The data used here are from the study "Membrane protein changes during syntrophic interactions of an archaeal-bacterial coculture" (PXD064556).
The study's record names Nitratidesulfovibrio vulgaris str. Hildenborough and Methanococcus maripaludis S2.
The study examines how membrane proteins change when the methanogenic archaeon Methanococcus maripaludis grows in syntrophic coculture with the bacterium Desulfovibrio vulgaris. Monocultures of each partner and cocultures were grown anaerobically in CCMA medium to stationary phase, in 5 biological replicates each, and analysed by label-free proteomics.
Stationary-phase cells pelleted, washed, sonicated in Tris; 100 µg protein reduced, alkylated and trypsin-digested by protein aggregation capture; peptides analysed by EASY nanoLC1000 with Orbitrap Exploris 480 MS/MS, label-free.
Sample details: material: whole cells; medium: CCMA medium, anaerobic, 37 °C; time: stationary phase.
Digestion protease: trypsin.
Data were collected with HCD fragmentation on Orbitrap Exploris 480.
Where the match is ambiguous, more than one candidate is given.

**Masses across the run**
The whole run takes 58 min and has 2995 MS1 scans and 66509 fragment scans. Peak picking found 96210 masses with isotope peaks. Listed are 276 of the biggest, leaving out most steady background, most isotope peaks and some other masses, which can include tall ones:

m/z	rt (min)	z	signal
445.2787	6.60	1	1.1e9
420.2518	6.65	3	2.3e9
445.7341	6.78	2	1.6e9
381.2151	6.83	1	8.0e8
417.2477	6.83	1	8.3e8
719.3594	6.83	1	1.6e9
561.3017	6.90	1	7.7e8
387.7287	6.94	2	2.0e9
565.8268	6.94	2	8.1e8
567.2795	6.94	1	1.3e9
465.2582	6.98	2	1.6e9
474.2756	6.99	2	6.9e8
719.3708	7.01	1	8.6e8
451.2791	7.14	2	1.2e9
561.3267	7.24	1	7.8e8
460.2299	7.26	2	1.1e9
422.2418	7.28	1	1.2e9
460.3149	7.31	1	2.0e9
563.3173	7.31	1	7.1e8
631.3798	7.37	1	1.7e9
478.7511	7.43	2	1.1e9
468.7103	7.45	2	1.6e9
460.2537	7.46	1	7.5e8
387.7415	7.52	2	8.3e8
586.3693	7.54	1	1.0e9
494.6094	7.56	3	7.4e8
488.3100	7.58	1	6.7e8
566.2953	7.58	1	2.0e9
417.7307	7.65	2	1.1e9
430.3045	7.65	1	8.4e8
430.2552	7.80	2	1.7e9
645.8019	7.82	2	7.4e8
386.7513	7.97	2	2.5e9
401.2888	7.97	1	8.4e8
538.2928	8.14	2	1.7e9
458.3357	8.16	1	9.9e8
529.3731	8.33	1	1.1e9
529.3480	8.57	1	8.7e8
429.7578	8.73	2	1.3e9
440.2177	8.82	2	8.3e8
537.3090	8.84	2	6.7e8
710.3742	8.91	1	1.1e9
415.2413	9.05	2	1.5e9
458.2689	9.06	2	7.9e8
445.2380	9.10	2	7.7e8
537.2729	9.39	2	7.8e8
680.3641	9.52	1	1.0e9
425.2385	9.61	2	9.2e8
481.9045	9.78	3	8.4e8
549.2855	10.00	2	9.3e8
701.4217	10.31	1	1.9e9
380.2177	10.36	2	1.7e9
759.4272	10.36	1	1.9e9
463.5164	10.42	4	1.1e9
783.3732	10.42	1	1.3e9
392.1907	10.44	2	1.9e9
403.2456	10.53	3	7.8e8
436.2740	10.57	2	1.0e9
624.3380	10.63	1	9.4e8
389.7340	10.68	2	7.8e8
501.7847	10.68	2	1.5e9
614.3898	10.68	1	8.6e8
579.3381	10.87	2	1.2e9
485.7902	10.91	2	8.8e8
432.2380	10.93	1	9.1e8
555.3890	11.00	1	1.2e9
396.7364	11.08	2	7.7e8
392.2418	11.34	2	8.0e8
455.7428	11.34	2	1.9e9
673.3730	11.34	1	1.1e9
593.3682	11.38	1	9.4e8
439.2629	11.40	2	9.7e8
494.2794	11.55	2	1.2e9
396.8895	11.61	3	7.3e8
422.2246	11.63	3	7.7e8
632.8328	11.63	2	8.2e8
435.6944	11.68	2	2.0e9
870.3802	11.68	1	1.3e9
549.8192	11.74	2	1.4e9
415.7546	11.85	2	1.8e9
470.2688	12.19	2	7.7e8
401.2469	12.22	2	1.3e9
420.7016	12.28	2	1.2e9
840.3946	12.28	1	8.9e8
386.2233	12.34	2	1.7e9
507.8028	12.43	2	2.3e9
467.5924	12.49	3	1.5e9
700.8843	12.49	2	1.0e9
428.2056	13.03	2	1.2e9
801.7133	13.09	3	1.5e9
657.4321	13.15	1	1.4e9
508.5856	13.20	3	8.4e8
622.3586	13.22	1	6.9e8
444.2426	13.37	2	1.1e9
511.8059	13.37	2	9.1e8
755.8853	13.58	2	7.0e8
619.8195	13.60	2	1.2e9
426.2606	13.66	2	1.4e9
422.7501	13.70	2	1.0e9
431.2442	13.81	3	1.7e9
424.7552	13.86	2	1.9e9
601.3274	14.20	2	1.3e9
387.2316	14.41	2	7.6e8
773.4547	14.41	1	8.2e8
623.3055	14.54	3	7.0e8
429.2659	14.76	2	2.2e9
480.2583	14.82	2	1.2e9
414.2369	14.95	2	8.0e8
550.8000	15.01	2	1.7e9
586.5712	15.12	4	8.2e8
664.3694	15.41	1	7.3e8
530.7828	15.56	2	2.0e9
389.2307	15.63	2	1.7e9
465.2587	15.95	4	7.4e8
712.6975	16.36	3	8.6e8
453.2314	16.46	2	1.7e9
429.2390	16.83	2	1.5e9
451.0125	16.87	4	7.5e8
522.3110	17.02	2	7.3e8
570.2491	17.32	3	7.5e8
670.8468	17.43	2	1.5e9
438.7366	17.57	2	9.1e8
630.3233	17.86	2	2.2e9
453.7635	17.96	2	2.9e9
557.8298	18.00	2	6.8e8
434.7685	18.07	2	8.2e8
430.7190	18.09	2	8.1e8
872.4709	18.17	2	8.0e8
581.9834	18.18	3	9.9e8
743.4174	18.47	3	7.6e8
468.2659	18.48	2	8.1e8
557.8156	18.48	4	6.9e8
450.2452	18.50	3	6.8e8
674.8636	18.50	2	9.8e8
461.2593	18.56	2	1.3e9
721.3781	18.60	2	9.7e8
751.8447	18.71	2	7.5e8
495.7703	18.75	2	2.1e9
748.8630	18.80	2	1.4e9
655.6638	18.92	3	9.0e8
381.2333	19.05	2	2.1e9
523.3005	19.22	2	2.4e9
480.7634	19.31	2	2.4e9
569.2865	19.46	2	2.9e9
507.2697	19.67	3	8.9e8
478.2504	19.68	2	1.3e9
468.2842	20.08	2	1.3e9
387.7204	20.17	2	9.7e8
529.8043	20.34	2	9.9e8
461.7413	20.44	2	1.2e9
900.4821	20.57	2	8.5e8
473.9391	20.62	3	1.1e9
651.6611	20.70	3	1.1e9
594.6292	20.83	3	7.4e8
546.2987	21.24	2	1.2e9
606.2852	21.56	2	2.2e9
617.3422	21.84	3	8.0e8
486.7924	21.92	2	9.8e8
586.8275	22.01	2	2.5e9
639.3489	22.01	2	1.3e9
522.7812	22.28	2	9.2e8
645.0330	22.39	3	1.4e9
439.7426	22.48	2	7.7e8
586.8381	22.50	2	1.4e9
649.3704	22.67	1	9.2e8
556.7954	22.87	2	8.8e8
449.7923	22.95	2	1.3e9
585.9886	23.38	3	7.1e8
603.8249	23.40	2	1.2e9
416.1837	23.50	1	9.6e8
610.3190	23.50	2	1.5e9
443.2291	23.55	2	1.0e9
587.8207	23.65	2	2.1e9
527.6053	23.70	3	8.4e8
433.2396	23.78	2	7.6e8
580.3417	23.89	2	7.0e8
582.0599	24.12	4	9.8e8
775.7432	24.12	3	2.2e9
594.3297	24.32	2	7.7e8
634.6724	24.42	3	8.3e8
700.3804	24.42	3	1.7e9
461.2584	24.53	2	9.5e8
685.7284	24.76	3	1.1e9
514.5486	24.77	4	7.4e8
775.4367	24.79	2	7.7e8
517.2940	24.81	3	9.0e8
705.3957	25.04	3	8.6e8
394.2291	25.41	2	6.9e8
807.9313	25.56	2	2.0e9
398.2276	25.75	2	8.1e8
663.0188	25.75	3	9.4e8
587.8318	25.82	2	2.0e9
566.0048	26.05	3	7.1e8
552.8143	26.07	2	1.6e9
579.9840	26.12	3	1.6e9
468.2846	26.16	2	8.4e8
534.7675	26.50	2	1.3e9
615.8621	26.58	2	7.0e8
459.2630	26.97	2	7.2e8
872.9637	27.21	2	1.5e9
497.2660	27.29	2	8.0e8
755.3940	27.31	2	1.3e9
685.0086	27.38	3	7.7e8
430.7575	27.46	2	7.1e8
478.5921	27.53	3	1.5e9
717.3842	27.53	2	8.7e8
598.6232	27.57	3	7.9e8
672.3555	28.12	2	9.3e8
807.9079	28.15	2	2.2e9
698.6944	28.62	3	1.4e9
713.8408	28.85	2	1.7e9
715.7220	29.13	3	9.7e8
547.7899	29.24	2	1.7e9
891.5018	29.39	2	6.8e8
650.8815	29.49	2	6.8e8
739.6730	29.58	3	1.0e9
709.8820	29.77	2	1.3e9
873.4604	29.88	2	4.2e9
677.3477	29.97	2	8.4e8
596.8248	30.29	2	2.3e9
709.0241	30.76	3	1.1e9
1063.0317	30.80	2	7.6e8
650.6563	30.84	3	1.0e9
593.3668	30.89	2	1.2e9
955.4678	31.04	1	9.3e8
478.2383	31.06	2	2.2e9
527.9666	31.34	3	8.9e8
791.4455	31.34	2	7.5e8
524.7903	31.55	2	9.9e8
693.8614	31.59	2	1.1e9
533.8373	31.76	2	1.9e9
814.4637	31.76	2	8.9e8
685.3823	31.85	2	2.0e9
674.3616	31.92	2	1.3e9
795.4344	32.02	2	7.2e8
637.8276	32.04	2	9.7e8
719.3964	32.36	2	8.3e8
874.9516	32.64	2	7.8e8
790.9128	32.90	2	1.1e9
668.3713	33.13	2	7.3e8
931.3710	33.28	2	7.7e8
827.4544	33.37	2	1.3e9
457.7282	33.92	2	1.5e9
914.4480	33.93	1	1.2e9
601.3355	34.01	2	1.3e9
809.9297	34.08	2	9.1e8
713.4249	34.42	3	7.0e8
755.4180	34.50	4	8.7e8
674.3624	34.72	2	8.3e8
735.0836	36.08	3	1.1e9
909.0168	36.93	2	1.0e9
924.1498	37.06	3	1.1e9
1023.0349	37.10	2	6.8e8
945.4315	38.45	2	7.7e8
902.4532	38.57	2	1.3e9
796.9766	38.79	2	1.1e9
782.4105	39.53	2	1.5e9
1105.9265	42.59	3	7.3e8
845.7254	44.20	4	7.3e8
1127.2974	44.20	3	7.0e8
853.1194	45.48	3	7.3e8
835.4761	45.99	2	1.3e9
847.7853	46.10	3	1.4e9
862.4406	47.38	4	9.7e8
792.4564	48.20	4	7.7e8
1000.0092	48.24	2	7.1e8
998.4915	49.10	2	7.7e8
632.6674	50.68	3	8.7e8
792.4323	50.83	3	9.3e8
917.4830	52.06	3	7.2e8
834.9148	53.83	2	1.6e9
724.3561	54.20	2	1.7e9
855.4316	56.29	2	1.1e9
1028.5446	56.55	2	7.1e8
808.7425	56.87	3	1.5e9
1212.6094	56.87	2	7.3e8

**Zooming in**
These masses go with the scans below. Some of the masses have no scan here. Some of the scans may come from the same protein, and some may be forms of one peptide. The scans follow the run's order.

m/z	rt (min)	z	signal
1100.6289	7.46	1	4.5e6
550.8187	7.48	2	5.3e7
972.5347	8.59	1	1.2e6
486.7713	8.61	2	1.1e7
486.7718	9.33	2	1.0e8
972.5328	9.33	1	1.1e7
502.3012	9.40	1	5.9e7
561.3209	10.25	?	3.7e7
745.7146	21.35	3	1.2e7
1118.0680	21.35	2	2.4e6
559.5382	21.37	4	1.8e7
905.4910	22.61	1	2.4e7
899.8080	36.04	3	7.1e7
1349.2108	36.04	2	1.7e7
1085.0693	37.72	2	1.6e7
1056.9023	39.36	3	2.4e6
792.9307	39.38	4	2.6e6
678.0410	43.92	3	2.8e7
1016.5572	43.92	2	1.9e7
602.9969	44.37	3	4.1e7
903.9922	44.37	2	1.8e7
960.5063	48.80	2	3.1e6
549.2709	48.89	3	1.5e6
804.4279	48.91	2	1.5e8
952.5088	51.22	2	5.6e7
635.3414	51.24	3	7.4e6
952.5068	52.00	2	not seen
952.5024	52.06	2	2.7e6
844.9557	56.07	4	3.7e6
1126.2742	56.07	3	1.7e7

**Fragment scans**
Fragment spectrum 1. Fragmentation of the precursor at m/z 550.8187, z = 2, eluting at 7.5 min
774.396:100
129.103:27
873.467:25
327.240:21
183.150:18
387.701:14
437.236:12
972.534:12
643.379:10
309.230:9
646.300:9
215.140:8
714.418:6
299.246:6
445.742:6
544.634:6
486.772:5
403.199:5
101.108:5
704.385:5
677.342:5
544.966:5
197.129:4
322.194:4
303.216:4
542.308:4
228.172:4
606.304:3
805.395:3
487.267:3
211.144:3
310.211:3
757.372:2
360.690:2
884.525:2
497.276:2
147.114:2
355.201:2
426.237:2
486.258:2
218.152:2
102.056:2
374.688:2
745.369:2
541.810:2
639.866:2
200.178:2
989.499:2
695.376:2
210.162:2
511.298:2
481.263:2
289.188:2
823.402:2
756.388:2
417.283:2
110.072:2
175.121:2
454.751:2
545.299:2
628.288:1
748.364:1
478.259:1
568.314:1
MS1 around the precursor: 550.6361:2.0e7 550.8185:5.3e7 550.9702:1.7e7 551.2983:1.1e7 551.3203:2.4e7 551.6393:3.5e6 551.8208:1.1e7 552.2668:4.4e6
Best hit: KVVPAGMDRK (prob. 0.99)
Protein: Menaquinone reductase, molybdopterin-binding-like subunit (qrcB, Q72E84, Nitratidesulfovibrio vulgaris)
Assigned peaks: y1 147.114; y2 303.216; y5 606.304; y6 677.342; y7 774.396; y7++ 387.701; y8 873.467; y8++ 437.236; y9 972.534; y9++ 486.772; b2 228.172; b3 327.240; y1-H2O 129.103; y7-H2O 756.388; y7-NH3 757.372; y9-NH3++ 478.259; b2-H2O 210.162; b2-NH3 211.144; b3-H2O 309.230; b3-NH3 310.211; a1 101.108; a2 200.178; a3 299.246; precursor-H2O++ 541.810; precursor-NH3++ 542.308; int(VP) 197.129; int(PAGMDR) 628.288
Probably mixed in: EIEKEHGIAPEKAAK [z=3] - y2 218.152; y3 289.188; y4 417.283; y6 643.379; y7 714.418; b7 823.402; y9 884.525

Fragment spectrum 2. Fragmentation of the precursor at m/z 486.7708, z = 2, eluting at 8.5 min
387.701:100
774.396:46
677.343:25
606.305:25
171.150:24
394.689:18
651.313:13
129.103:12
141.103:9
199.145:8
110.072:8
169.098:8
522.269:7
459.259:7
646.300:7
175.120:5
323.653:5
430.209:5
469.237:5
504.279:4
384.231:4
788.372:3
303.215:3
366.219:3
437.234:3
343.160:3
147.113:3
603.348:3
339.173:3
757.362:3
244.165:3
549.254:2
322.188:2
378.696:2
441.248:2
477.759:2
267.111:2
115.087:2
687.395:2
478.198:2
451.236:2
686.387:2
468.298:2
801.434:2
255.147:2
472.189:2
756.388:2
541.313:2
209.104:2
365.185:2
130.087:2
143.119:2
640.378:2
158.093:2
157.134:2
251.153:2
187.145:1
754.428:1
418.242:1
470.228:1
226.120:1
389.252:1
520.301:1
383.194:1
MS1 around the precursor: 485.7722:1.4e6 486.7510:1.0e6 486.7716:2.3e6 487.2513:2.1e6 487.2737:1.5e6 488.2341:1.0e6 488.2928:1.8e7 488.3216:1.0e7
Against scan 1, this peptide measures about 128.10 Da lighter. Shared peaks include that scan's y1, y2, y5, y6, y7, y7++ and y8++. Shifted by that mass: that scan's b3 to 199.145 (b2 here).
Best hit: VVPAGMDRK (prob. 0.99)
Protein: Menaquinone reductase, molybdopterin-binding-like subunit (qrcB, Q72E84, Nitratidesulfovibrio vulgaris)
Assigned peaks: y1 147.113; y2 303.215; y3 418.242; y5 606.305; y6 677.343; y6++ 339.173; y7 774.396; y7++ 387.701; y8++ 437.234; b2 199.145; y1-H2O 129.103; y1-NH3 130.087; y7-H2O 756.388; y7-NH3 757.362; y7-H2O++ 378.696; a2 171.150; int(PA-CO) 141.103; int(PA) 169.098; int(PAG) 226.120; int(PAGMD) 472.189
Probably mixed in: LAHEYSPR [z=2] - y1 175.120; b3 322.188; y4 522.269; y5 651.313; y6 788.372

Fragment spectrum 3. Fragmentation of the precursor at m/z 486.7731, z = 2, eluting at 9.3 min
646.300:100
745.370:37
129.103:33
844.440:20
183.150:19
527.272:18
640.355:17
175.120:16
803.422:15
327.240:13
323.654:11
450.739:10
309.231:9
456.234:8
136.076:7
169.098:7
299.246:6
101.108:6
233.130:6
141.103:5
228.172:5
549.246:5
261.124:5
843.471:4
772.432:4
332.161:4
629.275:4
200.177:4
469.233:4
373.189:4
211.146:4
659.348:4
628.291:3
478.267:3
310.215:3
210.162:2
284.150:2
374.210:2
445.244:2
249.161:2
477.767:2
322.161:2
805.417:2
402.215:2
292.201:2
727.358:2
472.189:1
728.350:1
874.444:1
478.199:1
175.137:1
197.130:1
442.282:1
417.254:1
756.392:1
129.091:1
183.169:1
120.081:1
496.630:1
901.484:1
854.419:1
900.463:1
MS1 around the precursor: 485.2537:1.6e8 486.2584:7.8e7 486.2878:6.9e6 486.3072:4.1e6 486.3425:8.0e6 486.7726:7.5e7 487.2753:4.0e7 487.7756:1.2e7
Compared with scan 1, the neutral mass is about 128.09 Da lighter. Shared peaks include that scan's b2 and b3. Moved by the same mass, divided by the ion's charge: that scan's y2 to 175.120 (y1 here), y6 to 549.246 (y5 here), y7 to 646.300 (y6 here), y7++ to 323.654 (y6++ here), y8 to 745.370 (y7 here).
Best hit: KVVPAGMDR (prob. 0.99)
Protein: Menaquinone reductase, molybdopterin-binding-like subunit (qrcB, Q72E84, Nitratidesulfovibrio vulgaris)
Assigned peaks: y1 175.120; y5 549.246; y6 646.300; y6++ 323.654; y7 745.370; y7++ 373.189; y8 844.440; b2 228.172; b3 327.240; y6-H2O 628.291; y6-NH3 629.275; y7-H2O 727.358; b2-H2O 210.162; b2-NH3 211.146; b3-H2O 309.231; b3-NH3 310.215; a1 101.108; a2 200.177; a3 299.246; precursor-H2O++ 477.767; int(PA-CO) 141.103; int(PA) 169.098; int(VP) 197.130; int(PAGMD) 472.189

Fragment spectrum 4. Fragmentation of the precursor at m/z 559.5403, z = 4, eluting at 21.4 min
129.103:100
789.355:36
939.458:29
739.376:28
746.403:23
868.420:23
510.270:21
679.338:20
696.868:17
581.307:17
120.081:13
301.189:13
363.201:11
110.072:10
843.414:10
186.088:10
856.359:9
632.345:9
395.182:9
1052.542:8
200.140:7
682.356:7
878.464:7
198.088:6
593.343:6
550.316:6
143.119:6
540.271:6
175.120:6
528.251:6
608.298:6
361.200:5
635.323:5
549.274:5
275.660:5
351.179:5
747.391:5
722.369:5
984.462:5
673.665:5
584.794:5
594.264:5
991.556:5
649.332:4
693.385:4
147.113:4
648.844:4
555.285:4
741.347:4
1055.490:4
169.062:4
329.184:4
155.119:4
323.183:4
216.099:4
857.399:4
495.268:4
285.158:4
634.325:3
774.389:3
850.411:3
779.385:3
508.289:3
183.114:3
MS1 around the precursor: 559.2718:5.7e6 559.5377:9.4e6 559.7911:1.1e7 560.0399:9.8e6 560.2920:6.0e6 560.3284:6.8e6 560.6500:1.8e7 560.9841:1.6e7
Best hit: AKAAAHGADFDKLAEGTAFTSR (prob. 0.98)
Protein: Menaquinone reductase, molybdopterin-binding-like subunit (qrcB, Q72E84, Nitratidesulfovibrio vulgaris)
Assigned peaks: y1 175.120; y3 363.201; y4 510.270; y5 581.307; y6 682.356; y7 739.376; y8 868.420; y9 939.458; y10 1052.542; y14++ 779.385; y16++ 843.414; y17+++ 608.298; y20+++ 679.338; b2 200.140; b6 550.316; b6++ 275.660; b11 1055.490; b11++ 528.251; b13++ 648.844; y8-H2O 850.411; b2-NH3 183.114; precursor-NH3++++ 555.285; int(AAAH) 351.179; immonium H 110.072; immonium F 120.081

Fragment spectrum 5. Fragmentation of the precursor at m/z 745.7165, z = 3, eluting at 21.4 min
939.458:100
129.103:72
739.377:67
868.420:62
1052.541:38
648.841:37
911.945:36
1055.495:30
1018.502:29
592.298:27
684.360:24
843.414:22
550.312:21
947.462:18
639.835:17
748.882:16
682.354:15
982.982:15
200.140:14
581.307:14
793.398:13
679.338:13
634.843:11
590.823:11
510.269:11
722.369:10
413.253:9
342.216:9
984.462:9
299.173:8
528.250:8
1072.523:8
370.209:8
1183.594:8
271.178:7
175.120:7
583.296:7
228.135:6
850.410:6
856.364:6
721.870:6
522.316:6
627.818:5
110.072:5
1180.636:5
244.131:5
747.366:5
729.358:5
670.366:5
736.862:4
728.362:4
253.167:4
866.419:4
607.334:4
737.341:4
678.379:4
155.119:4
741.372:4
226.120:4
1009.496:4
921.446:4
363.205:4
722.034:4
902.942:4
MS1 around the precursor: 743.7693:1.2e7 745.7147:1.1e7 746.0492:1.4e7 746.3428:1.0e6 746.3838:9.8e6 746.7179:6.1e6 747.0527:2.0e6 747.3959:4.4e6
The same neutral mass as scan 4, in a different charge state and at about the same time. The peaks in common include scan 4's y5, y6, y7, y8, y9, y10, y16++ and y20+++.
Best hit: AKAAAHGADFDKLAEGTAFTSR (prob. 0.99)
Protein: Menaquinone reductase, molybdopterin-binding-like subunit (qrcB, Q72E84, Nitratidesulfovibrio vulgaris)
Assigned peaks: y1 175.120; y3 363.205; y4 510.269; y5 581.307; y6 682.354; y7 739.377; y8 868.420; y9 939.458; y10 1052.541; y11 1180.636; y11++ 590.823; y13++ 721.870; y16++ 843.414; y17++ 911.945; y18++ 947.462; y19++ 982.982; y20++ 1018.502; y20+++ 679.338; y21+++ 722.034; b2 200.140; b3 271.178; b4 342.216; b5 413.253; b6 550.312; b7 607.334; b9 793.398; b11 1055.495; b11++ 528.250; b12 1183.594; b12++ 592.298; b13++ 648.841; b14++ 684.360; b15++ 748.882; y8-H2O 850.410; y9-H2O 921.446; y17-H2O++ 902.942; y20-H2O++ 1009.496; b3-H2O 253.167; b12-H2O++ 583.296; b13-H2O++ 639.835; a6 522.316; int(DK) 244.131; immonium H 110.072

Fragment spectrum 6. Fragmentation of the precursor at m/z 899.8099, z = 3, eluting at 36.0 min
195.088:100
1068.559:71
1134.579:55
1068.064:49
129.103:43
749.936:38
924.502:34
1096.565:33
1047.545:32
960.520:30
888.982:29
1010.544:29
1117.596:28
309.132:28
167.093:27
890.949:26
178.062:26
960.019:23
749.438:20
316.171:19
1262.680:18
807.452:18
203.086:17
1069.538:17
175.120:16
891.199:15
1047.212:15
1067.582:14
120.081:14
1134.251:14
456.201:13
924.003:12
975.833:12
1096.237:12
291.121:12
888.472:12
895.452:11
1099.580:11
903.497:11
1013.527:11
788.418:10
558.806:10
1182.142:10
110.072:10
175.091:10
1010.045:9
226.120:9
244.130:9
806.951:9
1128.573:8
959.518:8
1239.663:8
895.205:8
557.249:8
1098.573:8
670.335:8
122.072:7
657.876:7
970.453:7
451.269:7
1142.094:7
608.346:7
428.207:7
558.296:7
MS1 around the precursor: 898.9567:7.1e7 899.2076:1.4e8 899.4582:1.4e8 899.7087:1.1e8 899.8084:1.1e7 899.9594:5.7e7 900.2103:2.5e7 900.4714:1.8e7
Best hit: AMLVYEANPVYALPQGSAFKDTLAK (prob. 0.90)
Protein: Menaquinone reductase, molybdopterin-binding-like subunit (qrcB, Q72E84, Nitratidesulfovibrio vulgaris)
Assigned peaks: y12 1262.680; y17++ 903.497; y18++ 960.520; y21++ 1142.094; b2 203.086; b3 316.171; y1-H2O 129.103; y23-NH3++ 1239.663; a2 175.091; immonium F 120.081
Probably mixed in: GHNFTLNADFDKVDTAAYDALVVPGGRAPEYIR [z=4] - y1 175.120; b2 195.088; b3 309.132; y3 451.269; b4 456.201; b5 557.249; b6 670.335

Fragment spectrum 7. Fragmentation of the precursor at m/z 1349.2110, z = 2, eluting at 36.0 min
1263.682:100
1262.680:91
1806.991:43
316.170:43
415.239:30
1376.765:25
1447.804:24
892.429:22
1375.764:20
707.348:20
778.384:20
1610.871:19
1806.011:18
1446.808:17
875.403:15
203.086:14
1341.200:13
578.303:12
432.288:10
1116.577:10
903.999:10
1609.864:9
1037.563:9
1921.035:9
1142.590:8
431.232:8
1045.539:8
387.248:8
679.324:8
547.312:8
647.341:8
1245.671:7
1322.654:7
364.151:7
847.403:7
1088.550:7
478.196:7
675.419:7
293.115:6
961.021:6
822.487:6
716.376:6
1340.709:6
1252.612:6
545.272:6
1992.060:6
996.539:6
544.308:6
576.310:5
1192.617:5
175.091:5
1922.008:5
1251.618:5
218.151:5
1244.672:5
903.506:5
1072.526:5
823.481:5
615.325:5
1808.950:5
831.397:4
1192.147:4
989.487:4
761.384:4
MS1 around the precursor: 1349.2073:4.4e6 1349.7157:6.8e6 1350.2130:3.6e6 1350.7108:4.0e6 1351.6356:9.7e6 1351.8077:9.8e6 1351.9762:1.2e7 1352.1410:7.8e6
The same neutral mass as scan 6, in a different charge state and at about the same time. The peaks in common include that scan's b2, b3, y12 and y17++.
Best hit: AMLVYEANPVYALPQGSAFKDTLAK (prob. 0.99)
Protein: Menaquinone reductase, molybdopterin-binding-like subunit (qrcB, Q72E84, Nitratidesulfovibrio vulgaris)
Assigned peaks: y2 218.151; y4 432.288; y5 547.312; y10 1037.563; y12 1262.680; y13 1375.764; y14 1446.808; y15 1609.864; y17++ 903.506; b2 203.086; b3 316.170; b4 415.239; b5 578.303; b6 707.348; b7 778.384; b8 892.429; b9 989.487; b10 1088.550; b11 1251.618; b12 1322.654; y12-H2O 1244.672; b8-NH3 875.403; a2 175.091; precursor-NH3++ 1340.709; int(YE) 293.115; int(YEA) 364.151; int(PVYA) 431.232; int(YEAN) 478.196; y12-H2O M+1 1245.671; b11 M+1 1252.612; y12 M+1 1263.682; precursor-NH3++ M+1 1341.200; y13 M+1 1376.765; y14 M+1 1447.804

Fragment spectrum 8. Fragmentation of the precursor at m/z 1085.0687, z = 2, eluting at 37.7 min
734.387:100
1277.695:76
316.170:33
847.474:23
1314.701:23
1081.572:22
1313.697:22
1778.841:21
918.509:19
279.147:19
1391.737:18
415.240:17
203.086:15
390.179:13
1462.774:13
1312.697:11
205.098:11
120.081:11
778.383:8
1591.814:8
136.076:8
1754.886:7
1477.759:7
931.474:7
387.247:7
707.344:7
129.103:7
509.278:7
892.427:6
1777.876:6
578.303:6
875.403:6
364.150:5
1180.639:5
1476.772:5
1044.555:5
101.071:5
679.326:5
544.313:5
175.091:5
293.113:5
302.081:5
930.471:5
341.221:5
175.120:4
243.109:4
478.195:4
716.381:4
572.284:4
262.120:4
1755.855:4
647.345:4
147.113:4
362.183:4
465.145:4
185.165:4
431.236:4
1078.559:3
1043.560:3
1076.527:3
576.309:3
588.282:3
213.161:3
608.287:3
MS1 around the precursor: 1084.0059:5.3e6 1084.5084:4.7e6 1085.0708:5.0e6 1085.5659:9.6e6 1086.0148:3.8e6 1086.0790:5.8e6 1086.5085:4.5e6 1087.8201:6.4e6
Against scan 7, this peptide measures about 528.28 Da lighter. Shared peaks include that scan's b2, b3, b4, b5, b6, b7 and b8. Moved by the same mass: that scan's y10 to 509.278 (y5 here), y12 to 734.387 (y7 here), y13 to 847.474 (y8 here), y14 to 918.509 (y9 here), y15 to 1081.572 (y10 here).
Best hit: AMLVYEANPVYALPQGSAFK (prob. 0.99)
Protein: Menaquinone reductase, molybdopterin-binding-like subunit (qrcB, Q72E84, Nitratidesulfovibrio vulgaris)
Assigned peaks: y1 147.113; y5 509.278; y7 734.387; y8 847.474; y9 918.509; y10 1081.572; y11 1180.639; y12 1277.695; y13 1391.737; y14 1462.774; y15 1591.814; y16 1754.886; b2 203.086; b3 316.170; b4 415.240; b5 578.303; b6 707.344; b7 778.383; b8 892.427; y1-H2O 129.103; y7-H2O 716.381; b8-NH3 875.403; a2 175.091; a4 387.247; int(LV-CO) 185.165; int(LV) 213.161; int(YE) 293.113; int(YEA) 364.150; int(YEAN) 478.195; int(PVYAL) 544.313; int(PQGSAF) 588.282; immonium Q 101.071; immonium F 120.081; immonium Y 136.076

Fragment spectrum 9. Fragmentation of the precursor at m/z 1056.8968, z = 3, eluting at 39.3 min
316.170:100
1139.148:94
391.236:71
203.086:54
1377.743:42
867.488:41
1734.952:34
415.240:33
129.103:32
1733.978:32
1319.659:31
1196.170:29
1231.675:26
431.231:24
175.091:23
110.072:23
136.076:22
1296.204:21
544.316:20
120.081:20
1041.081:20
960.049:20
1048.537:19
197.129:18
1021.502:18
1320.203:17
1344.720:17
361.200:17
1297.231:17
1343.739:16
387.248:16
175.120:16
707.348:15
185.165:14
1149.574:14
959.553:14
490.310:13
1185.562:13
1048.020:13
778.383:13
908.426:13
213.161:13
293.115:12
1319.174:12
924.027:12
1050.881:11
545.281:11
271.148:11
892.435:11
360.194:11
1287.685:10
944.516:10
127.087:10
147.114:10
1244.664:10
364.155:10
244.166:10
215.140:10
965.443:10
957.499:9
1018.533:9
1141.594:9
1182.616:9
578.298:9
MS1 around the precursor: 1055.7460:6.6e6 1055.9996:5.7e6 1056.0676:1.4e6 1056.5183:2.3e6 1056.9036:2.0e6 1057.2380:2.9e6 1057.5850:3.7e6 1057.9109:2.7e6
Against scan 6, this peptide measures about 471.26 Da heavier. The peaks in common include scan 6's b2 and b3. Shifted by that mass, divided by the ion's charge: that scan's y12 to 1733.978 (y16 here), y17++ to 1139.148 (y21++ here), y18++ to 1196.170 (y22++ here), y21++ to 1377.743 (y25++ here).
Best hit: AMLVYEANPVYALPQGSAFKDTLAKVPFK (prob. 0.90)
Protein: Menaquinone reductase, molybdopterin-binding-like subunit (qrcB, Q72E84, Nitratidesulfovibrio vulgaris)
Assigned peaks: y1 147.114; y3 391.236; y4 490.310; y16 1733.978; y16++ 867.488; y17++ 924.027; y18++ 959.553; y19++ 1041.081; y21++ 1139.148; y22++ 1196.170; y23++ 1231.675; y24++ 1296.204; y25++ 1377.743; b2 203.086; b3 316.170; b4 415.240; b5 578.298; b6 707.348; b7 778.383; b8 892.435; y1-H2O 129.103; y24-NH3++ 1287.685; a2 175.091; a4 387.248; int(LV-CO) 185.165; int(PV) 197.129; int(LV) 213.161; int(TL) 215.140; int(YE) 293.115; int(PVY) 360.194; int(YEA) 364.155; int(PVYA) 431.231; int(PVYAL) 544.316; immonium F 120.081; immonium Y 136.076; y18++ M+1 960.049

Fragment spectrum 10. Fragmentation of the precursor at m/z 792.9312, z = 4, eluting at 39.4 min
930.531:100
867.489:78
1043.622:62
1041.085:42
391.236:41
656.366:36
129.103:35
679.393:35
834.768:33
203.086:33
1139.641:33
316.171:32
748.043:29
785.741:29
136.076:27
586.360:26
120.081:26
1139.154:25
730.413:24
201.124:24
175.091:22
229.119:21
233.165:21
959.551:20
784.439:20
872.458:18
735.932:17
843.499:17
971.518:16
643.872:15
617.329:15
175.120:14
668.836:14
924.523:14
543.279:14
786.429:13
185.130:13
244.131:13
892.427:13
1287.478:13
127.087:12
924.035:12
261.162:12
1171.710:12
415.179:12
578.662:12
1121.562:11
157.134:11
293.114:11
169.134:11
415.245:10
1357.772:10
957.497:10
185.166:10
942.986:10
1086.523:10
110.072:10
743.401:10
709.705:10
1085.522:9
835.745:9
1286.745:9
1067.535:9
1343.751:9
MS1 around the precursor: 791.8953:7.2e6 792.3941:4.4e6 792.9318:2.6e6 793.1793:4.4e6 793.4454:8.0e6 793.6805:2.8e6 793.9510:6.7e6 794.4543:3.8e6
The same neutral mass as scan 9, in a different charge state and at about the same time. Recurring here: scan 9's b4, b8, y3, y16++, y17++, y18++, y19++ and y21++.
Best hit: AMLVYEANPVYALPQGSAFKDTLAKVPFK (prob. 0.90)
Protein: Menaquinone reductase, molybdopterin-binding-like subunit (qrcB, Q72E84, Nitratidesulfovibrio vulgaris)
Assigned peaks: y3 391.236; y16++ 867.489; y16+++ 578.662; y17++ 924.035; y18++ 959.551; y19++ 1041.085; y21++ 1139.154; b2 203.086; b3 316.171; b4 415.245; b8 892.427; y1-H2O 129.103; b20-NH3++ 1067.535; a2 175.091; immonium F 120.081; immonium Y 136.076
Probably mixed in: DIADKISIIEEIAR [z=2] - y1 175.120; b2 229.119; b5 543.279; y5 617.329; b6 656.366; y6 730.413; b7 743.401; y7 843.499; y8 930.531; y9 1043.622; y10 1171.710; y11 1286.745; y12 1357.772

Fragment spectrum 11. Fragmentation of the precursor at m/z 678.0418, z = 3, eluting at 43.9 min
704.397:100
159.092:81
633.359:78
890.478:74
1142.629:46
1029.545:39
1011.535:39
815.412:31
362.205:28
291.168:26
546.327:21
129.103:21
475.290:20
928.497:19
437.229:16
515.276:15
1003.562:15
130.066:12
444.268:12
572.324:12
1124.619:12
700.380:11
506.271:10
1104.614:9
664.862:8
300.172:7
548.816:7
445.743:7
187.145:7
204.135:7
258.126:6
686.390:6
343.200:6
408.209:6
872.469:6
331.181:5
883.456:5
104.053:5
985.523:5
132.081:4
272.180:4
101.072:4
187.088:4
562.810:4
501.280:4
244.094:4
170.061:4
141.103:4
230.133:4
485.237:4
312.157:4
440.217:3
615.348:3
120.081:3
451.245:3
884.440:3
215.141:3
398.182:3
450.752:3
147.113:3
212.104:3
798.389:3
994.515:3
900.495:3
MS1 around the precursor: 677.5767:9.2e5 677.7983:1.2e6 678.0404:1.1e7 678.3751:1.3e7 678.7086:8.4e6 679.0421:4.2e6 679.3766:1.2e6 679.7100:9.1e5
Best hit: KAMLQQDLTLWASAIASGK (prob. 0.99)
Protein: Menaquinone reductase, molybdopterin-binding-like subunit (qrcB, Q72E84, Nitratidesulfovibrio vulgaris)
Assigned peaks: y1 147.113; y2 204.135; y3 291.168; y4 362.205; y5 475.290; y6 546.327; y7 633.359; y8 704.397; y9 890.478; y9++ 445.743; y10 1003.562; y11 1104.614; b3 331.181; b4 444.268; b5 572.324; b6 700.380; b7 815.412; b7++ 408.209; b8 928.497; b9 1029.545; b9++ 515.276; b10 1142.629; b11++ 664.862; y1-H2O 129.103; y7-H2O 615.348; y8-H2O 686.390; y9-H2O 872.469; y9-NH3++ 437.229; b7-NH3 798.389; b9-H2O 1011.535; b9-H2O++ 506.271; b10-H2O 1124.619; b10-H2O++ 562.810; a8 900.495; int(LT-CO) 187.145; int(LT) 215.141; int(QD) 244.094; int(WA) 258.126; int(LW) 300.172; int(ASAI) 343.200; int(LQQD) 485.237; immonium Q 101.072; immonium M 104.053; immonium W 159.092

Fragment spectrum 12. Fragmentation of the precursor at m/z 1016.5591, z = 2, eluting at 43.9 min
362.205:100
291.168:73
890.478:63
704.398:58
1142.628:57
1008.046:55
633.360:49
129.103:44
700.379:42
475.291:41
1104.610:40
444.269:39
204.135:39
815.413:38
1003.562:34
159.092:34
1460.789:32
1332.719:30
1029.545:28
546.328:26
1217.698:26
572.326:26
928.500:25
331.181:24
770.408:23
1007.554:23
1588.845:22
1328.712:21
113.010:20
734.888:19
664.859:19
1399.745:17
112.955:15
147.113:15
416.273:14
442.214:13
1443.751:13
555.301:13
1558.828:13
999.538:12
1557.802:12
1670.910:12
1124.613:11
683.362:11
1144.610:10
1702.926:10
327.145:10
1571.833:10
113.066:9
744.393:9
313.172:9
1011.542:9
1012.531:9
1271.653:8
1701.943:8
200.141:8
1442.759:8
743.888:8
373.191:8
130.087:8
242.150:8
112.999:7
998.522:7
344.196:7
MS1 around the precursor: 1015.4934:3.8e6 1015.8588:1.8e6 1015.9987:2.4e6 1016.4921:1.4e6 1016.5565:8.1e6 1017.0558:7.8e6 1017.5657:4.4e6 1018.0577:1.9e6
The same neutral mass as scan 11, at another charge and at about the same time. Shared peaks include that scan's y4, y5, y6, y7, y8, y9, y10 and y11.
Best hit: KAMLQQDLTLWASAIASGK (prob. 0.99)
Protein: Menaquinone reductase, molybdopterin-binding-like subunit (qrcB, Q72E84, Nitratidesulfovibrio vulgaris)
Assigned peaks: y1 147.113; y2 204.135; y3 291.168; y4 362.205; y5 475.291; y6 546.328; y7 633.360; y8 704.398; y9 890.478; y10 1003.562; y11 1104.610; y12 1217.698; y13 1332.719; y14 1460.789; y15 1588.845; b2 200.141; b3 331.181; b4 444.269; b5 572.326; b6 700.379; b7 815.413; b8 928.500; b9 1029.545; b10 1142.628; b11 1328.712; b11++ 664.859; b12 1399.745; b13++ 743.888; b15 1670.910; y1-H2O 129.103; y1-NH3 130.087; y4-H2O 344.196; y14-H2O 1442.759; y14-NH3 1443.751; b3-H2O 313.172; b5-NH3 555.301; b6-NH3 683.362; b9-H2O 1011.542; b10-H2O 1124.613; b13-H2O++ 734.888; b14-H2O++ 770.408; a4 416.273; precursor-H2O++ 1007.554; precursor-NH3++ 1008.046; int(LQ) 242.150; int(MLQ) 373.191; immonium W 159.092; b13++ M+1 744.393

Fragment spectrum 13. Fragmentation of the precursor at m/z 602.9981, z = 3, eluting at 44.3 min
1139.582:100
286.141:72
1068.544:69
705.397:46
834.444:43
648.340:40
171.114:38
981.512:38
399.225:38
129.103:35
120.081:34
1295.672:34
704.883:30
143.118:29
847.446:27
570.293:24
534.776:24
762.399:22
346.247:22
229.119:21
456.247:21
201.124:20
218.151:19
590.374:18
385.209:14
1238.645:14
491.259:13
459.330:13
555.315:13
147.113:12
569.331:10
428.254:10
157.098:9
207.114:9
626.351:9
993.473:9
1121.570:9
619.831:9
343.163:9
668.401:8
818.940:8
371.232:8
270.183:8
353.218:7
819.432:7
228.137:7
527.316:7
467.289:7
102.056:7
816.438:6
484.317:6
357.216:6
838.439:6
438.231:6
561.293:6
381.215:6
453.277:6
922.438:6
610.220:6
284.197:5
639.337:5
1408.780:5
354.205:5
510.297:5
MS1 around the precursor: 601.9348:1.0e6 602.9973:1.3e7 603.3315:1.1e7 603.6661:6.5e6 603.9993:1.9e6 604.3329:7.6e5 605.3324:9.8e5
Best hit: LGLDLGVASFEDMLKAK (prob. 0.99)
Protein: Menaquinone reductase, molybdopterin-binding-like subunit (qrcB, Q72E84, Nitratidesulfovibrio vulgaris)
Assigned peaks: y1 147.113; y2 218.151; y3 346.247; y4 459.330; y5 590.374; y6 705.397; y7 834.444; y8 981.512; y8++ 491.259; y9 1068.544; y9++ 534.776; y10 1139.582; y10++ 570.293; y11 1238.645; y11++ 619.831; y12 1295.672; y12++ 648.340; y13++ 704.883; y14++ 762.399; y15++ 818.940; y16++ 847.446; b2 171.114; b3 284.197; b4 399.225; b6 569.331; b7 668.401; y1-H2O 129.103; y2-NH3 201.124; y7-H2O 816.438; y10-H2O 1121.570; y10-H2O++ 561.293; y12-H2O++ 639.337; y16-H2O++ 838.439; b4-H2O 381.215; a2 143.118; a4 371.232; int(GV) 157.098; int(GVA) 228.137; int(LD) 229.119; int(LGV) 270.183; int(GLD) 286.141; int(DLGV) 385.209; immonium E 102.056; immonium F 120.081

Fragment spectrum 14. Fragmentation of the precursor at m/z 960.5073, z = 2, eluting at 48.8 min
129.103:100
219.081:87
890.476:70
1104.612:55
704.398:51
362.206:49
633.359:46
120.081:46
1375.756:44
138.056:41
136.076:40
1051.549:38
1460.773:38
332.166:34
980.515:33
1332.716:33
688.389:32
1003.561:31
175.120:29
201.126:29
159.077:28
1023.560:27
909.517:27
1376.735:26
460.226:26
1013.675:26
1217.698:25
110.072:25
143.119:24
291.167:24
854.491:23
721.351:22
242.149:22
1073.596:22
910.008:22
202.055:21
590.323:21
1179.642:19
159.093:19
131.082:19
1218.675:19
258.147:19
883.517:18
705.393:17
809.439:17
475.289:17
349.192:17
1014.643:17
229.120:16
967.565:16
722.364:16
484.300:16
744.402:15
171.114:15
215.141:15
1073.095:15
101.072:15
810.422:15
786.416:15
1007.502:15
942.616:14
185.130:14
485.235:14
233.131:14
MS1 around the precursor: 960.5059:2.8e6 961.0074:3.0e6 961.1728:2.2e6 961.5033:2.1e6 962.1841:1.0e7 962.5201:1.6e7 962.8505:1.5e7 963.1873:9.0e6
Against scan 11, the neutral mass is about 112.10 Da lighter. Shared peaks include that scan's y3, y4, y5, y7, y8, y9, y10 and y11. Shifted by that mass: scan 11's b3 to 219.081 (b2 here), b4 to 332.166 (b3 here), b5 to 460.226 (b4 here).
Best hit: AM[Oxidation]LQQDLTLWASAIASGK (prob. 0.99)
Protein: Menaquinone reductase, molybdopterin-binding-like subunit (qrcB, Q72E84, Nitratidesulfovibrio vulgaris)
Assigned peaks: y3 291.167; y4 362.206; y5 475.289; y7 633.359; y8 704.398; y9 890.476; y10 1003.561; y11 1104.612; y12 1217.698; y13 1332.716; y14 1460.773; b2 219.081; b3 332.166; b4 460.226; y1-H2O 129.103; y15-NH3++ 786.416; int(LQQD) 485.235; immonium Q 101.072; immonium W 159.093

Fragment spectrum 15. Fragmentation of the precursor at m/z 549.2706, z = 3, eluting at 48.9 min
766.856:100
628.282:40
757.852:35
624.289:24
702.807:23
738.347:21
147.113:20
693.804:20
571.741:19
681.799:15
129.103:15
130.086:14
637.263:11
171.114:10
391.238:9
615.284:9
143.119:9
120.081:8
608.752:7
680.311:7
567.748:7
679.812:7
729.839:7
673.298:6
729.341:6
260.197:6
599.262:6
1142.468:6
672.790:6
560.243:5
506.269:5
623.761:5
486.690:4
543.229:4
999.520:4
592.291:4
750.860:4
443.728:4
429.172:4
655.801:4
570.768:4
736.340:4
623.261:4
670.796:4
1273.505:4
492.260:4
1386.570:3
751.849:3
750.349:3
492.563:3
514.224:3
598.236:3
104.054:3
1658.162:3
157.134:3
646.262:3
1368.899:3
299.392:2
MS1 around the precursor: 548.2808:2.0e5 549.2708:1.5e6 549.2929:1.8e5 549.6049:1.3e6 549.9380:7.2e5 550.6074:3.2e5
Compared with scan 13, this peptide measures about 161.18 Da lighter. Recurring here: scan 13's b2 and y1. Moved by the same mass, divided by the ion's charge: scan 13's y12++ to 567.748 (y10++ here), y13++ to 624.289 (y11++ here), y14++ to 681.799 (y12++ here), y15++ to 738.347 (y13++ here), y16++ to 766.856 (y14++ here).
Best hit: LGLDLGVASFEDMLK, carrying a calcium ion in place of two protons (+37.947 Da) at an undetermined site (prob. 0.90)
Protein: Menaquinone reductase, molybdopterin-binding-like subunit (qrcB, Q72E84, Nitratidesulfovibrio vulgaris)
Assigned peaks: y1 147.113; y2 260.197; y3 391.238; y4 506.269; y10++ 567.748; y11++ 624.289; y12++ 681.799; y13++ 738.347; y13+++ 492.563; y14++ 766.856; b2 171.114; y1-H2O 129.103; y1-NH3 130.086; y11-H2O++ 615.284; y12-H2O++ 672.790; y12-NH3++ 673.298; y13-H2O++ 729.341; y13-NH3++ 729.839; y14-H2O++ 757.852; a2 143.119; immonium M 104.054; immonium F 120.081

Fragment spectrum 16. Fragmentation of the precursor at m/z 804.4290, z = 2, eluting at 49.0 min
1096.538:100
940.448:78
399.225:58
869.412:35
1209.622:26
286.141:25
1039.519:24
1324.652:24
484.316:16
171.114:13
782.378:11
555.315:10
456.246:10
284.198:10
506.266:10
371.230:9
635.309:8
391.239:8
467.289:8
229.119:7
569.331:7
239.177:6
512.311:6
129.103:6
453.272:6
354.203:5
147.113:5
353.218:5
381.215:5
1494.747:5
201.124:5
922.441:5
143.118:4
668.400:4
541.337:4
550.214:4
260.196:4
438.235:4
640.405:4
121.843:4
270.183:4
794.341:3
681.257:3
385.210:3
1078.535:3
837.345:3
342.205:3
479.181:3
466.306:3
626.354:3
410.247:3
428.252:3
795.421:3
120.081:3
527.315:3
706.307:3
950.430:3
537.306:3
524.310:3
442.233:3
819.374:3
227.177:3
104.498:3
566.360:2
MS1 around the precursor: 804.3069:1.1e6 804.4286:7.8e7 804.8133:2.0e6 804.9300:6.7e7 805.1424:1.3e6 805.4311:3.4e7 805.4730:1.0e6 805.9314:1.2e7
Against scan 15, this peptide measures about 37.95 Da lighter. Recurring here: that scan's b2, y1, y2, y3 and y4.
Best hit: LGLDLGVASFEDMLK (prob. 0.99)
Protein: Menaquinone reductase, molybdopterin-binding-like subunit (qrcB, Q72E84, Nitratidesulfovibrio vulgaris)
Assigned peaks: y1 147.113; y2 260.196; y3 391.239; y4 506.266; y5 635.309; y6 782.378; y7 869.412; y8 940.448; y9 1039.519; y10 1096.538; y11 1209.622; y12 1324.652; y14 1494.747; b2 171.114; b3 284.198; b4 399.225; b5 512.311; b6 569.331; b7 668.400; y1-H2O 129.103; y8-H2O 922.441; y10-H2O 1078.535; b4-H2O 381.215; a2 143.118; a4 371.230; a5 484.316; a6 541.337; a7 640.405; precursor-H2O++ 795.421; int(LD-CO) 201.124; int(LD) 229.119; int(LGV) 270.183; int(GLD) 286.141; int(LDL) 342.205; int(DLGV) 385.210; int(SFED) 479.181; immonium F 120.081

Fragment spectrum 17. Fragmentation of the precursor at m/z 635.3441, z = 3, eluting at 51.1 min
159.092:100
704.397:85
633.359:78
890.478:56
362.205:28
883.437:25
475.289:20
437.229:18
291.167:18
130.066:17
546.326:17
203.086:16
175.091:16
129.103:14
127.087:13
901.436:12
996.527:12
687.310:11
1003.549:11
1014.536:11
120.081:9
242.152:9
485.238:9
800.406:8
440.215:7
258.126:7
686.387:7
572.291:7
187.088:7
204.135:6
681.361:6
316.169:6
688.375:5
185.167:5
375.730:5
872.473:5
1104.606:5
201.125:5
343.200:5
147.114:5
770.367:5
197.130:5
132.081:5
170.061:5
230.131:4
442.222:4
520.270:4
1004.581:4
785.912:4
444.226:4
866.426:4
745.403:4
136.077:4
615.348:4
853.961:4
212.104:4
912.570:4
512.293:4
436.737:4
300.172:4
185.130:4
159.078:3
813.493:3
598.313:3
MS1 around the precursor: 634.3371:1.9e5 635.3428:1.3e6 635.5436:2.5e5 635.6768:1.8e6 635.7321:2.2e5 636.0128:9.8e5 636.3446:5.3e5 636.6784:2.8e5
Relative to scan 14, this peptide measures about 15.99 Da lighter. Shared peaks include scan 14's y3, y4, y5, y7, y8, y9, y10 and y11. Moved by the same mass: that scan's b2 to 203.086, b3 to 316.169, b4 to 444.226.
Best hit: AMLQQDLTLWASAIASGK (prob. 0.99)
Protein: Menaquinone reductase, molybdopterin-binding-like subunit (qrcB, Q72E84, Nitratidesulfovibrio vulgaris)
Assigned peaks: y1 147.114; y2 204.135; y3 291.167; y4 362.205; y5 475.289; y6 546.326; y7 633.359; y8 704.397; y9 890.478; y10 1003.549; y11 1104.606; b2 203.086; b3 316.169; b4 444.226; b5 572.291; b6 687.310; b7 800.406; b8 901.436; b9 1014.536; y1-H2O 129.103; y7-H2O 615.348; y8-H2O 686.387; y9-H2O 872.473; y9-H2O++ 436.737; y9-NH3++ 437.229; y15-H2O++ 785.912; b8-H2O 883.437; b9-H2O 996.527; a2 175.091; int(AS) 159.078; int(AI) 185.130; int(WA-CO) 230.131; int(LQ) 242.152; int(WA) 258.126; int(LW) 300.172; int(ASAI) 343.200; int(LQQD) 485.238; immonium W 159.092

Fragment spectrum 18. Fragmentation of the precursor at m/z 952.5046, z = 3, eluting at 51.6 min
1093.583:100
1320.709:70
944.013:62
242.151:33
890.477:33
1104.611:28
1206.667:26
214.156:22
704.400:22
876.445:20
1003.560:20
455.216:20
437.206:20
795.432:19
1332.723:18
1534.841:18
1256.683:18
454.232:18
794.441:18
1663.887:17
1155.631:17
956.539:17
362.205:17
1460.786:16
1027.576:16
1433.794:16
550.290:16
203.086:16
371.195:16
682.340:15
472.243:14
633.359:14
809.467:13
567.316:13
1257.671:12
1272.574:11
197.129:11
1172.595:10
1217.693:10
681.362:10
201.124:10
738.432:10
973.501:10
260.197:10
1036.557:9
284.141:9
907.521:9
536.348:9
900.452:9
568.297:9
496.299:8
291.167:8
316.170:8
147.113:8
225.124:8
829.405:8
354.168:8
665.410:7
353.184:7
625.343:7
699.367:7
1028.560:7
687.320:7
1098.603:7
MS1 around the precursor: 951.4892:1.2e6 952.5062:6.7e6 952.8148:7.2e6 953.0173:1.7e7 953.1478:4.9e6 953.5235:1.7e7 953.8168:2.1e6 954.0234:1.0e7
Best hit: not identified

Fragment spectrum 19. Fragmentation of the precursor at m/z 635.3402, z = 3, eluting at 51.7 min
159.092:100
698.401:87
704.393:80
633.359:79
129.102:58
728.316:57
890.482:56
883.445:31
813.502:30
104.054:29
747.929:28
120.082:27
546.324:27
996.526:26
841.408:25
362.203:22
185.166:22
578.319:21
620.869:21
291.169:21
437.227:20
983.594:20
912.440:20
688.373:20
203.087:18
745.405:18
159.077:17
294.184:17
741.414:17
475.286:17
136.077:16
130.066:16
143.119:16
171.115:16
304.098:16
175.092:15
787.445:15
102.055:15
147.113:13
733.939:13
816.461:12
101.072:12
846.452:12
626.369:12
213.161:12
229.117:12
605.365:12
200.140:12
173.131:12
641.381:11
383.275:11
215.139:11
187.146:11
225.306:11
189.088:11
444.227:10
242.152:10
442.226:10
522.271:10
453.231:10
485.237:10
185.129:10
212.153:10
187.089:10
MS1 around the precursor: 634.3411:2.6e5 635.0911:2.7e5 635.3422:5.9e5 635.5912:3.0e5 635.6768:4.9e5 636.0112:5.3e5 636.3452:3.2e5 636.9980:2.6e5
Same precursor as scan 17. Shared peaks include that scan's y1, y3, y4, y5, y6, y7, y8 and y9.
Best hit: AMLQQDLTLWASAIASGK (prob. 0.99)
Protein: Menaquinone reductase, molybdopterin-binding-like subunit (qrcB, Q72E84, Nitratidesulfovibrio vulgaris)
Assigned peaks: y1 147.113; y3 291.169; y4 362.203; y5 475.286; y6 546.324; y7 633.359; y8 704.393; y9 890.482; b2 203.087; b4 444.227; y1-H2O 129.102; y9-NH3++ 437.227; b8-H2O 883.445; b9-H2O 996.526; a2 175.092; int(LQQD) 485.237; immonium Q 101.072; immonium M 104.054; immonium W 159.092

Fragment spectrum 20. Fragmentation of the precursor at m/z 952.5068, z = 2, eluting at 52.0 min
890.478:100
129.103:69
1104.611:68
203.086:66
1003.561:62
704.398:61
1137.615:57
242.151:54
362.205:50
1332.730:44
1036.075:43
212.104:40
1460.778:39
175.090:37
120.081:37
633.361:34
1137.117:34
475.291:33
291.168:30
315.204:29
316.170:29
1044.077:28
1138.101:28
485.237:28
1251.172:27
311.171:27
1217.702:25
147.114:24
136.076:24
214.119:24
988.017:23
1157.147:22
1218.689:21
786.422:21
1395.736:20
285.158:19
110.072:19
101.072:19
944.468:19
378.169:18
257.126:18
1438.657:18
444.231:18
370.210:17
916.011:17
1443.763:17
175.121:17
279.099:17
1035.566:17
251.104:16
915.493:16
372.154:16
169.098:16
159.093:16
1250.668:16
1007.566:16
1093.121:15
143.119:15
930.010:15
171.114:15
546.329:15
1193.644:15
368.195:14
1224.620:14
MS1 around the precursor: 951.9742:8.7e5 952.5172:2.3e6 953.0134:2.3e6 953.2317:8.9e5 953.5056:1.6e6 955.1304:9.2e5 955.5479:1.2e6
The same neutral mass as scan 19, in a different charge state and at about the same time. The peaks in common include scan 19's y1, y3, y4, y5, y6, y7, y8 and y9.
Best hit: AMLQQDLTLWASAIASGK (prob. 0.99)
Protein: Menaquinone reductase, molybdopterin-binding-like subunit (qrcB, Q72E84, Nitratidesulfovibrio vulgaris)
Assigned peaks: y1 147.114; y3 291.168; y4 362.205; y5 475.291; y6 546.329; y7 633.361; y8 704.398; y9 890.478; y10 1003.561; y11 1104.611; y12 1217.702; y13 1332.730; y14 1460.778; b2 203.086; b3 316.170; b4 444.231; y1-H2O 129.103; y14-NH3 1443.763; a2 175.090; int(LQ) 242.151; int(QQ) 257.126; int(LQQ) 370.210; int(QQD) 372.154; int(LQQD) 485.237; immonium Q 101.072; immonium W 159.093

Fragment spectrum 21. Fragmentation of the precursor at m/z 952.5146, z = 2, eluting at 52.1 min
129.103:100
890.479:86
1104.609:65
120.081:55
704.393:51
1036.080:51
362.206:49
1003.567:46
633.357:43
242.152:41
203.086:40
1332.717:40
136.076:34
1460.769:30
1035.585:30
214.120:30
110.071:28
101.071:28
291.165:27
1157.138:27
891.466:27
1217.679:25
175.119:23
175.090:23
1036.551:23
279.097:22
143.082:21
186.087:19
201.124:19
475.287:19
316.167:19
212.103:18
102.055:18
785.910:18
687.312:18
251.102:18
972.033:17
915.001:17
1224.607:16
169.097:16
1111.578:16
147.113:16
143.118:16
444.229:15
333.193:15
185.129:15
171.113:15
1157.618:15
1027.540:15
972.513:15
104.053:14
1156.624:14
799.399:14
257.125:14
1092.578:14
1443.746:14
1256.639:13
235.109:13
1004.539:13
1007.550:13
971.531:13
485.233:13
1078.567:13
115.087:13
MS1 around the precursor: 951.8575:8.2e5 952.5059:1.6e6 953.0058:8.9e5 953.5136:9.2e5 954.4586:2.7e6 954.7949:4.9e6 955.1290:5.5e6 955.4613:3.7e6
The same neutral mass as scan 17, in a different charge state. Recurring here: scan 17's y3, y4, y5, y7, y8, y9, y10 and y11.
Best hit: AMLQQDLTLWASAIASGK (prob. 0.90)
Protein: Menaquinone reductase, molybdopterin-binding-like subunit (qrcB, Q72E84, Nitratidesulfovibrio vulgaris)
Assigned peaks: y1 147.113; y3 291.165; y4 362.206; y5 475.287; y7 633.357; y8 704.393; y9 890.479; y10 1003.567; y11 1104.609; y12 1217.679; y13 1332.717; y14 1460.769; b2 203.086; b3 316.167; b4 444.229; b6 687.312; y1-H2O 129.103; y14-NH3 1443.746; y15-H2O++ 785.910; a2 175.090; int(AI) 185.129; int(LQ) 242.152; int(QQ) 257.125; int(LQQD) 485.233; immonium Q 101.071; immonium M 104.053

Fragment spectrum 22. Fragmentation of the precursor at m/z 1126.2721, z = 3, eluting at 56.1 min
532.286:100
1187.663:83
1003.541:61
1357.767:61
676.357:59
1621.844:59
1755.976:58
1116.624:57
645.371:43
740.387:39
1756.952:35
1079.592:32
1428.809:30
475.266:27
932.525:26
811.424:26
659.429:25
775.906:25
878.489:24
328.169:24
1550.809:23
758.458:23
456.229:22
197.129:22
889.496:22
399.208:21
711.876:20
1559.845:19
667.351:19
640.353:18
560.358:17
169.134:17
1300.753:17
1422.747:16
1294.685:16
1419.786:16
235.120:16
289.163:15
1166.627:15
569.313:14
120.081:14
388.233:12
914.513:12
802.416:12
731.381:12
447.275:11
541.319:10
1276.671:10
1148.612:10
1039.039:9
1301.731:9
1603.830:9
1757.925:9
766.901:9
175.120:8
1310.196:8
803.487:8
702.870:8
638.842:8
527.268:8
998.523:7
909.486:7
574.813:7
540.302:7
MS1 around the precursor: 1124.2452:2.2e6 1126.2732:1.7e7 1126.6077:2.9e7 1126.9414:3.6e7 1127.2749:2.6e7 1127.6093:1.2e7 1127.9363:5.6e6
Best hit: HPLVIVGSEFSQGAGAAPVMAGIALNMLLGSVNR (prob. 0.99)
Protein: Menaquinone reductase, molybdopterin-binding-like subunit (qrcB, Q72E84, Nitratidesulfovibrio vulgaris)
Assigned peaks: y1 175.120; y2 289.163; y3 388.233; y4 475.266; y5 532.286; y6 645.371; y7 758.458; y8 889.496; y9 1003.541; y10 1116.624; y11 1187.663; y12 1300.753; y13 1357.767; y14 1428.809; y15 1559.845; y17 1755.976; y17++ 878.489; b2 235.120; b4 447.275; b5 560.358; b6 659.429; b8 803.487; b9 932.525; b10 1079.592; b10++ 540.302; b11 1166.627; b12 1294.685; b13++ 676.357; b14 1422.747; b14++ 711.876; b15++ 740.387; b16 1550.809; b16++ 775.906; b17 1621.844; b17++ 811.424; b19++ 909.486; b22++ 1039.039; b9-H2O 914.513; b11-H2O 1148.612; b11-H2O++ 574.813; b12-H2O 1276.671; b12-H2O++ 638.842; b13-H2O++ 667.351; b14-H2O++ 702.870; b15-H2O++ 731.381; b16-H2O++ 766.901; b17-H2O 1603.830; b17-H2O++ 802.416; int(PV-CO) 169.134; int(PV) 197.129; int(PVM) 328.169; int(APVM) 399.208; int(PVMAG) 456.229; int(PVMAGI) 569.313; immonium F 120.081

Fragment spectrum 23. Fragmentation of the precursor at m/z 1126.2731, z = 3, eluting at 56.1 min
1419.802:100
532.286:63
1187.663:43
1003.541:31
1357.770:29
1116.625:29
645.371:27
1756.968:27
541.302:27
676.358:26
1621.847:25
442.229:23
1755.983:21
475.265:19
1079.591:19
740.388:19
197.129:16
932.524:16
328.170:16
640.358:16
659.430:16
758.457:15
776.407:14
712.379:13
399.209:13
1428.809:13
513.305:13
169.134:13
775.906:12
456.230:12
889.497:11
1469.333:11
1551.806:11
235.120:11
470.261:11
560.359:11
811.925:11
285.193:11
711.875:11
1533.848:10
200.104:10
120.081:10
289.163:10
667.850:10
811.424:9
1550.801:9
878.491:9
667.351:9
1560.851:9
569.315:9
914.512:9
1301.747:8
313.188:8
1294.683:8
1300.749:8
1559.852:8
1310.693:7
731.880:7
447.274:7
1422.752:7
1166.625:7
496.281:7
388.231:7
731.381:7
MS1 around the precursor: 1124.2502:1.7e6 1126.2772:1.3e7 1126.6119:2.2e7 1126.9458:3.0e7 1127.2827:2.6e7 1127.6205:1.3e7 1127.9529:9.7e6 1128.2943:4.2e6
The same precursor as scan 22 and at about the same time. The peaks in common include that scan's y10, y11, y12, y13, y14, y15, y17 and y17++.
Best hit: HPLVIVGSEFSQGAGAAPVMAGIALNMLLGSVNR (prob. 0.99)
Protein: Menaquinone reductase, molybdopterin-binding-like subunit (qrcB, Q72E84, Nitratidesulfovibrio vulgaris)
Assigned peaks: y2 289.163; y3 388.231; y4 475.265; y5 532.286; y6 645.371; y7 758.457; y8 889.497; y9 1003.541; y10 1116.625; y11 1187.663; y12 1300.749; y13 1357.770; y14 1428.809; y15 1559.852; y17 1755.983; y17++ 878.491; b2 235.120; b4 447.274; b5 560.359; b6 659.430; b9 932.524; b10 1079.591; b11 1166.625; b12 1294.683; b13++ 676.358; b14 1422.752; b14++ 711.875; b15++ 740.388; b16 1550.801; b16++ 775.906; b17 1621.847; b17++ 811.424; b9-H2O 914.512; b13-H2O++ 667.351; b13-NH3++ 667.850; b15-H2O++ 731.381; b15-NH3++ 731.880; int(PV-CO) 169.134; int(PV) 197.129; int(AGA) 200.104; int(AGIA) 313.188; int(PVM) 328.170; int(APVM) 399.209; int(PVMAG) 456.230; int(PVMAGI) 569.315; immonium F 120.081; b14++ M+1 712.379; b16++ M+1 776.407; b17++ M+1 811.925; y12 M+1 1301.747; b16 M+1 1551.806; y15 M+1 1560.851

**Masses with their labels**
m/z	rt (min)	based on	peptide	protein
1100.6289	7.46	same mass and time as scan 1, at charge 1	KVVPAGMDRK	qrcB
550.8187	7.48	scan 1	KVVPAGMDRK	qrcB
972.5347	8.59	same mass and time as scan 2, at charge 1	VVPAGMDRK	qrcB
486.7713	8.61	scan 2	VVPAGMDRK	qrcB
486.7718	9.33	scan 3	KVVPAGMDR	qrcB
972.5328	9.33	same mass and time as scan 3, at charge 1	KVVPAGMDR	qrcB
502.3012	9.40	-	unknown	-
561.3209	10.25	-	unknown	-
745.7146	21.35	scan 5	AKAAAHGADFDKLAEGTAFTSR	qrcB
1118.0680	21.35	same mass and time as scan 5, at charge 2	AKAAAHGADFDKLAEGTAFTSR	qrcB
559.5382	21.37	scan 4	AKAAAHGADFDKLAEGTAFTSR	qrcB
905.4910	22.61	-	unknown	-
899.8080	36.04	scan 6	AMLVYEANPVYALPQGSAFKDTLAK	qrcB
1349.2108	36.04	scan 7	AMLVYEANPVYALPQGSAFKDTLAK	qrcB
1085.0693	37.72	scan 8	AMLVYEANPVYALPQGSAFK	qrcB
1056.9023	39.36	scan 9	AMLVYEANPVYALPQGSAFKDTLAKVPFK	qrcB
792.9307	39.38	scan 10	AMLVYEANPVYALPQGSAFKDTLAKVPFK	qrcB
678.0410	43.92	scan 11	KAMLQQDLTLWASAIASGK	qrcB
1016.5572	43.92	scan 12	KAMLQQDLTLWASAIASGK	qrcB
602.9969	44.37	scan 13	LGLDLGVASFEDMLKAK	qrcB
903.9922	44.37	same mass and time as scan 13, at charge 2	LGLDLGVASFEDMLKAK	qrcB
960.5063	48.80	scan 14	AM[Oxidation]LQQDLTLWASAIASGK	qrcB
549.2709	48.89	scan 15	LGLDLGVASFEDMLK and a calcium ion in place of two protons (+37.947 Da), position not fixed by the fragments	qrcB
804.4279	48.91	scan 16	LGLDLGVASFEDMLK	qrcB
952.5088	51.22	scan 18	unknown	-
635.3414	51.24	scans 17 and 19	AMLQQDLTLWASAIASGK	qrcB
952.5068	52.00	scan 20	AMLQQDLTLWASAIASGK	qrcB
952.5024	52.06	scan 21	AMLQQDLTLWASAIASGK	qrcB
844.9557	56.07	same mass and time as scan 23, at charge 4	HPLVIVGSEFSQGAGAAPVMAGIALNMLLGSVNR	qrcB
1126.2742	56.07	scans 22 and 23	HPLVIVGSEFSQGAGAAPVMAGIALNMLLGSVNR	qrcB

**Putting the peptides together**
- Scans 1, 2, 3, 4, 5, 6, 7, 8, 9, 10, 11, 12, 13, 14, 15, 16, 17, 19, 20, 21, 22 and 23: 12 peptides of Menaquinone reductase, molybdopterin-binding-like subunit (qrcB, Q72E84, Nitratidesulfovibrio vulgaris). These scans cover residues 326-359, 371-398, 404-432 and 500-536 of its 691 residues.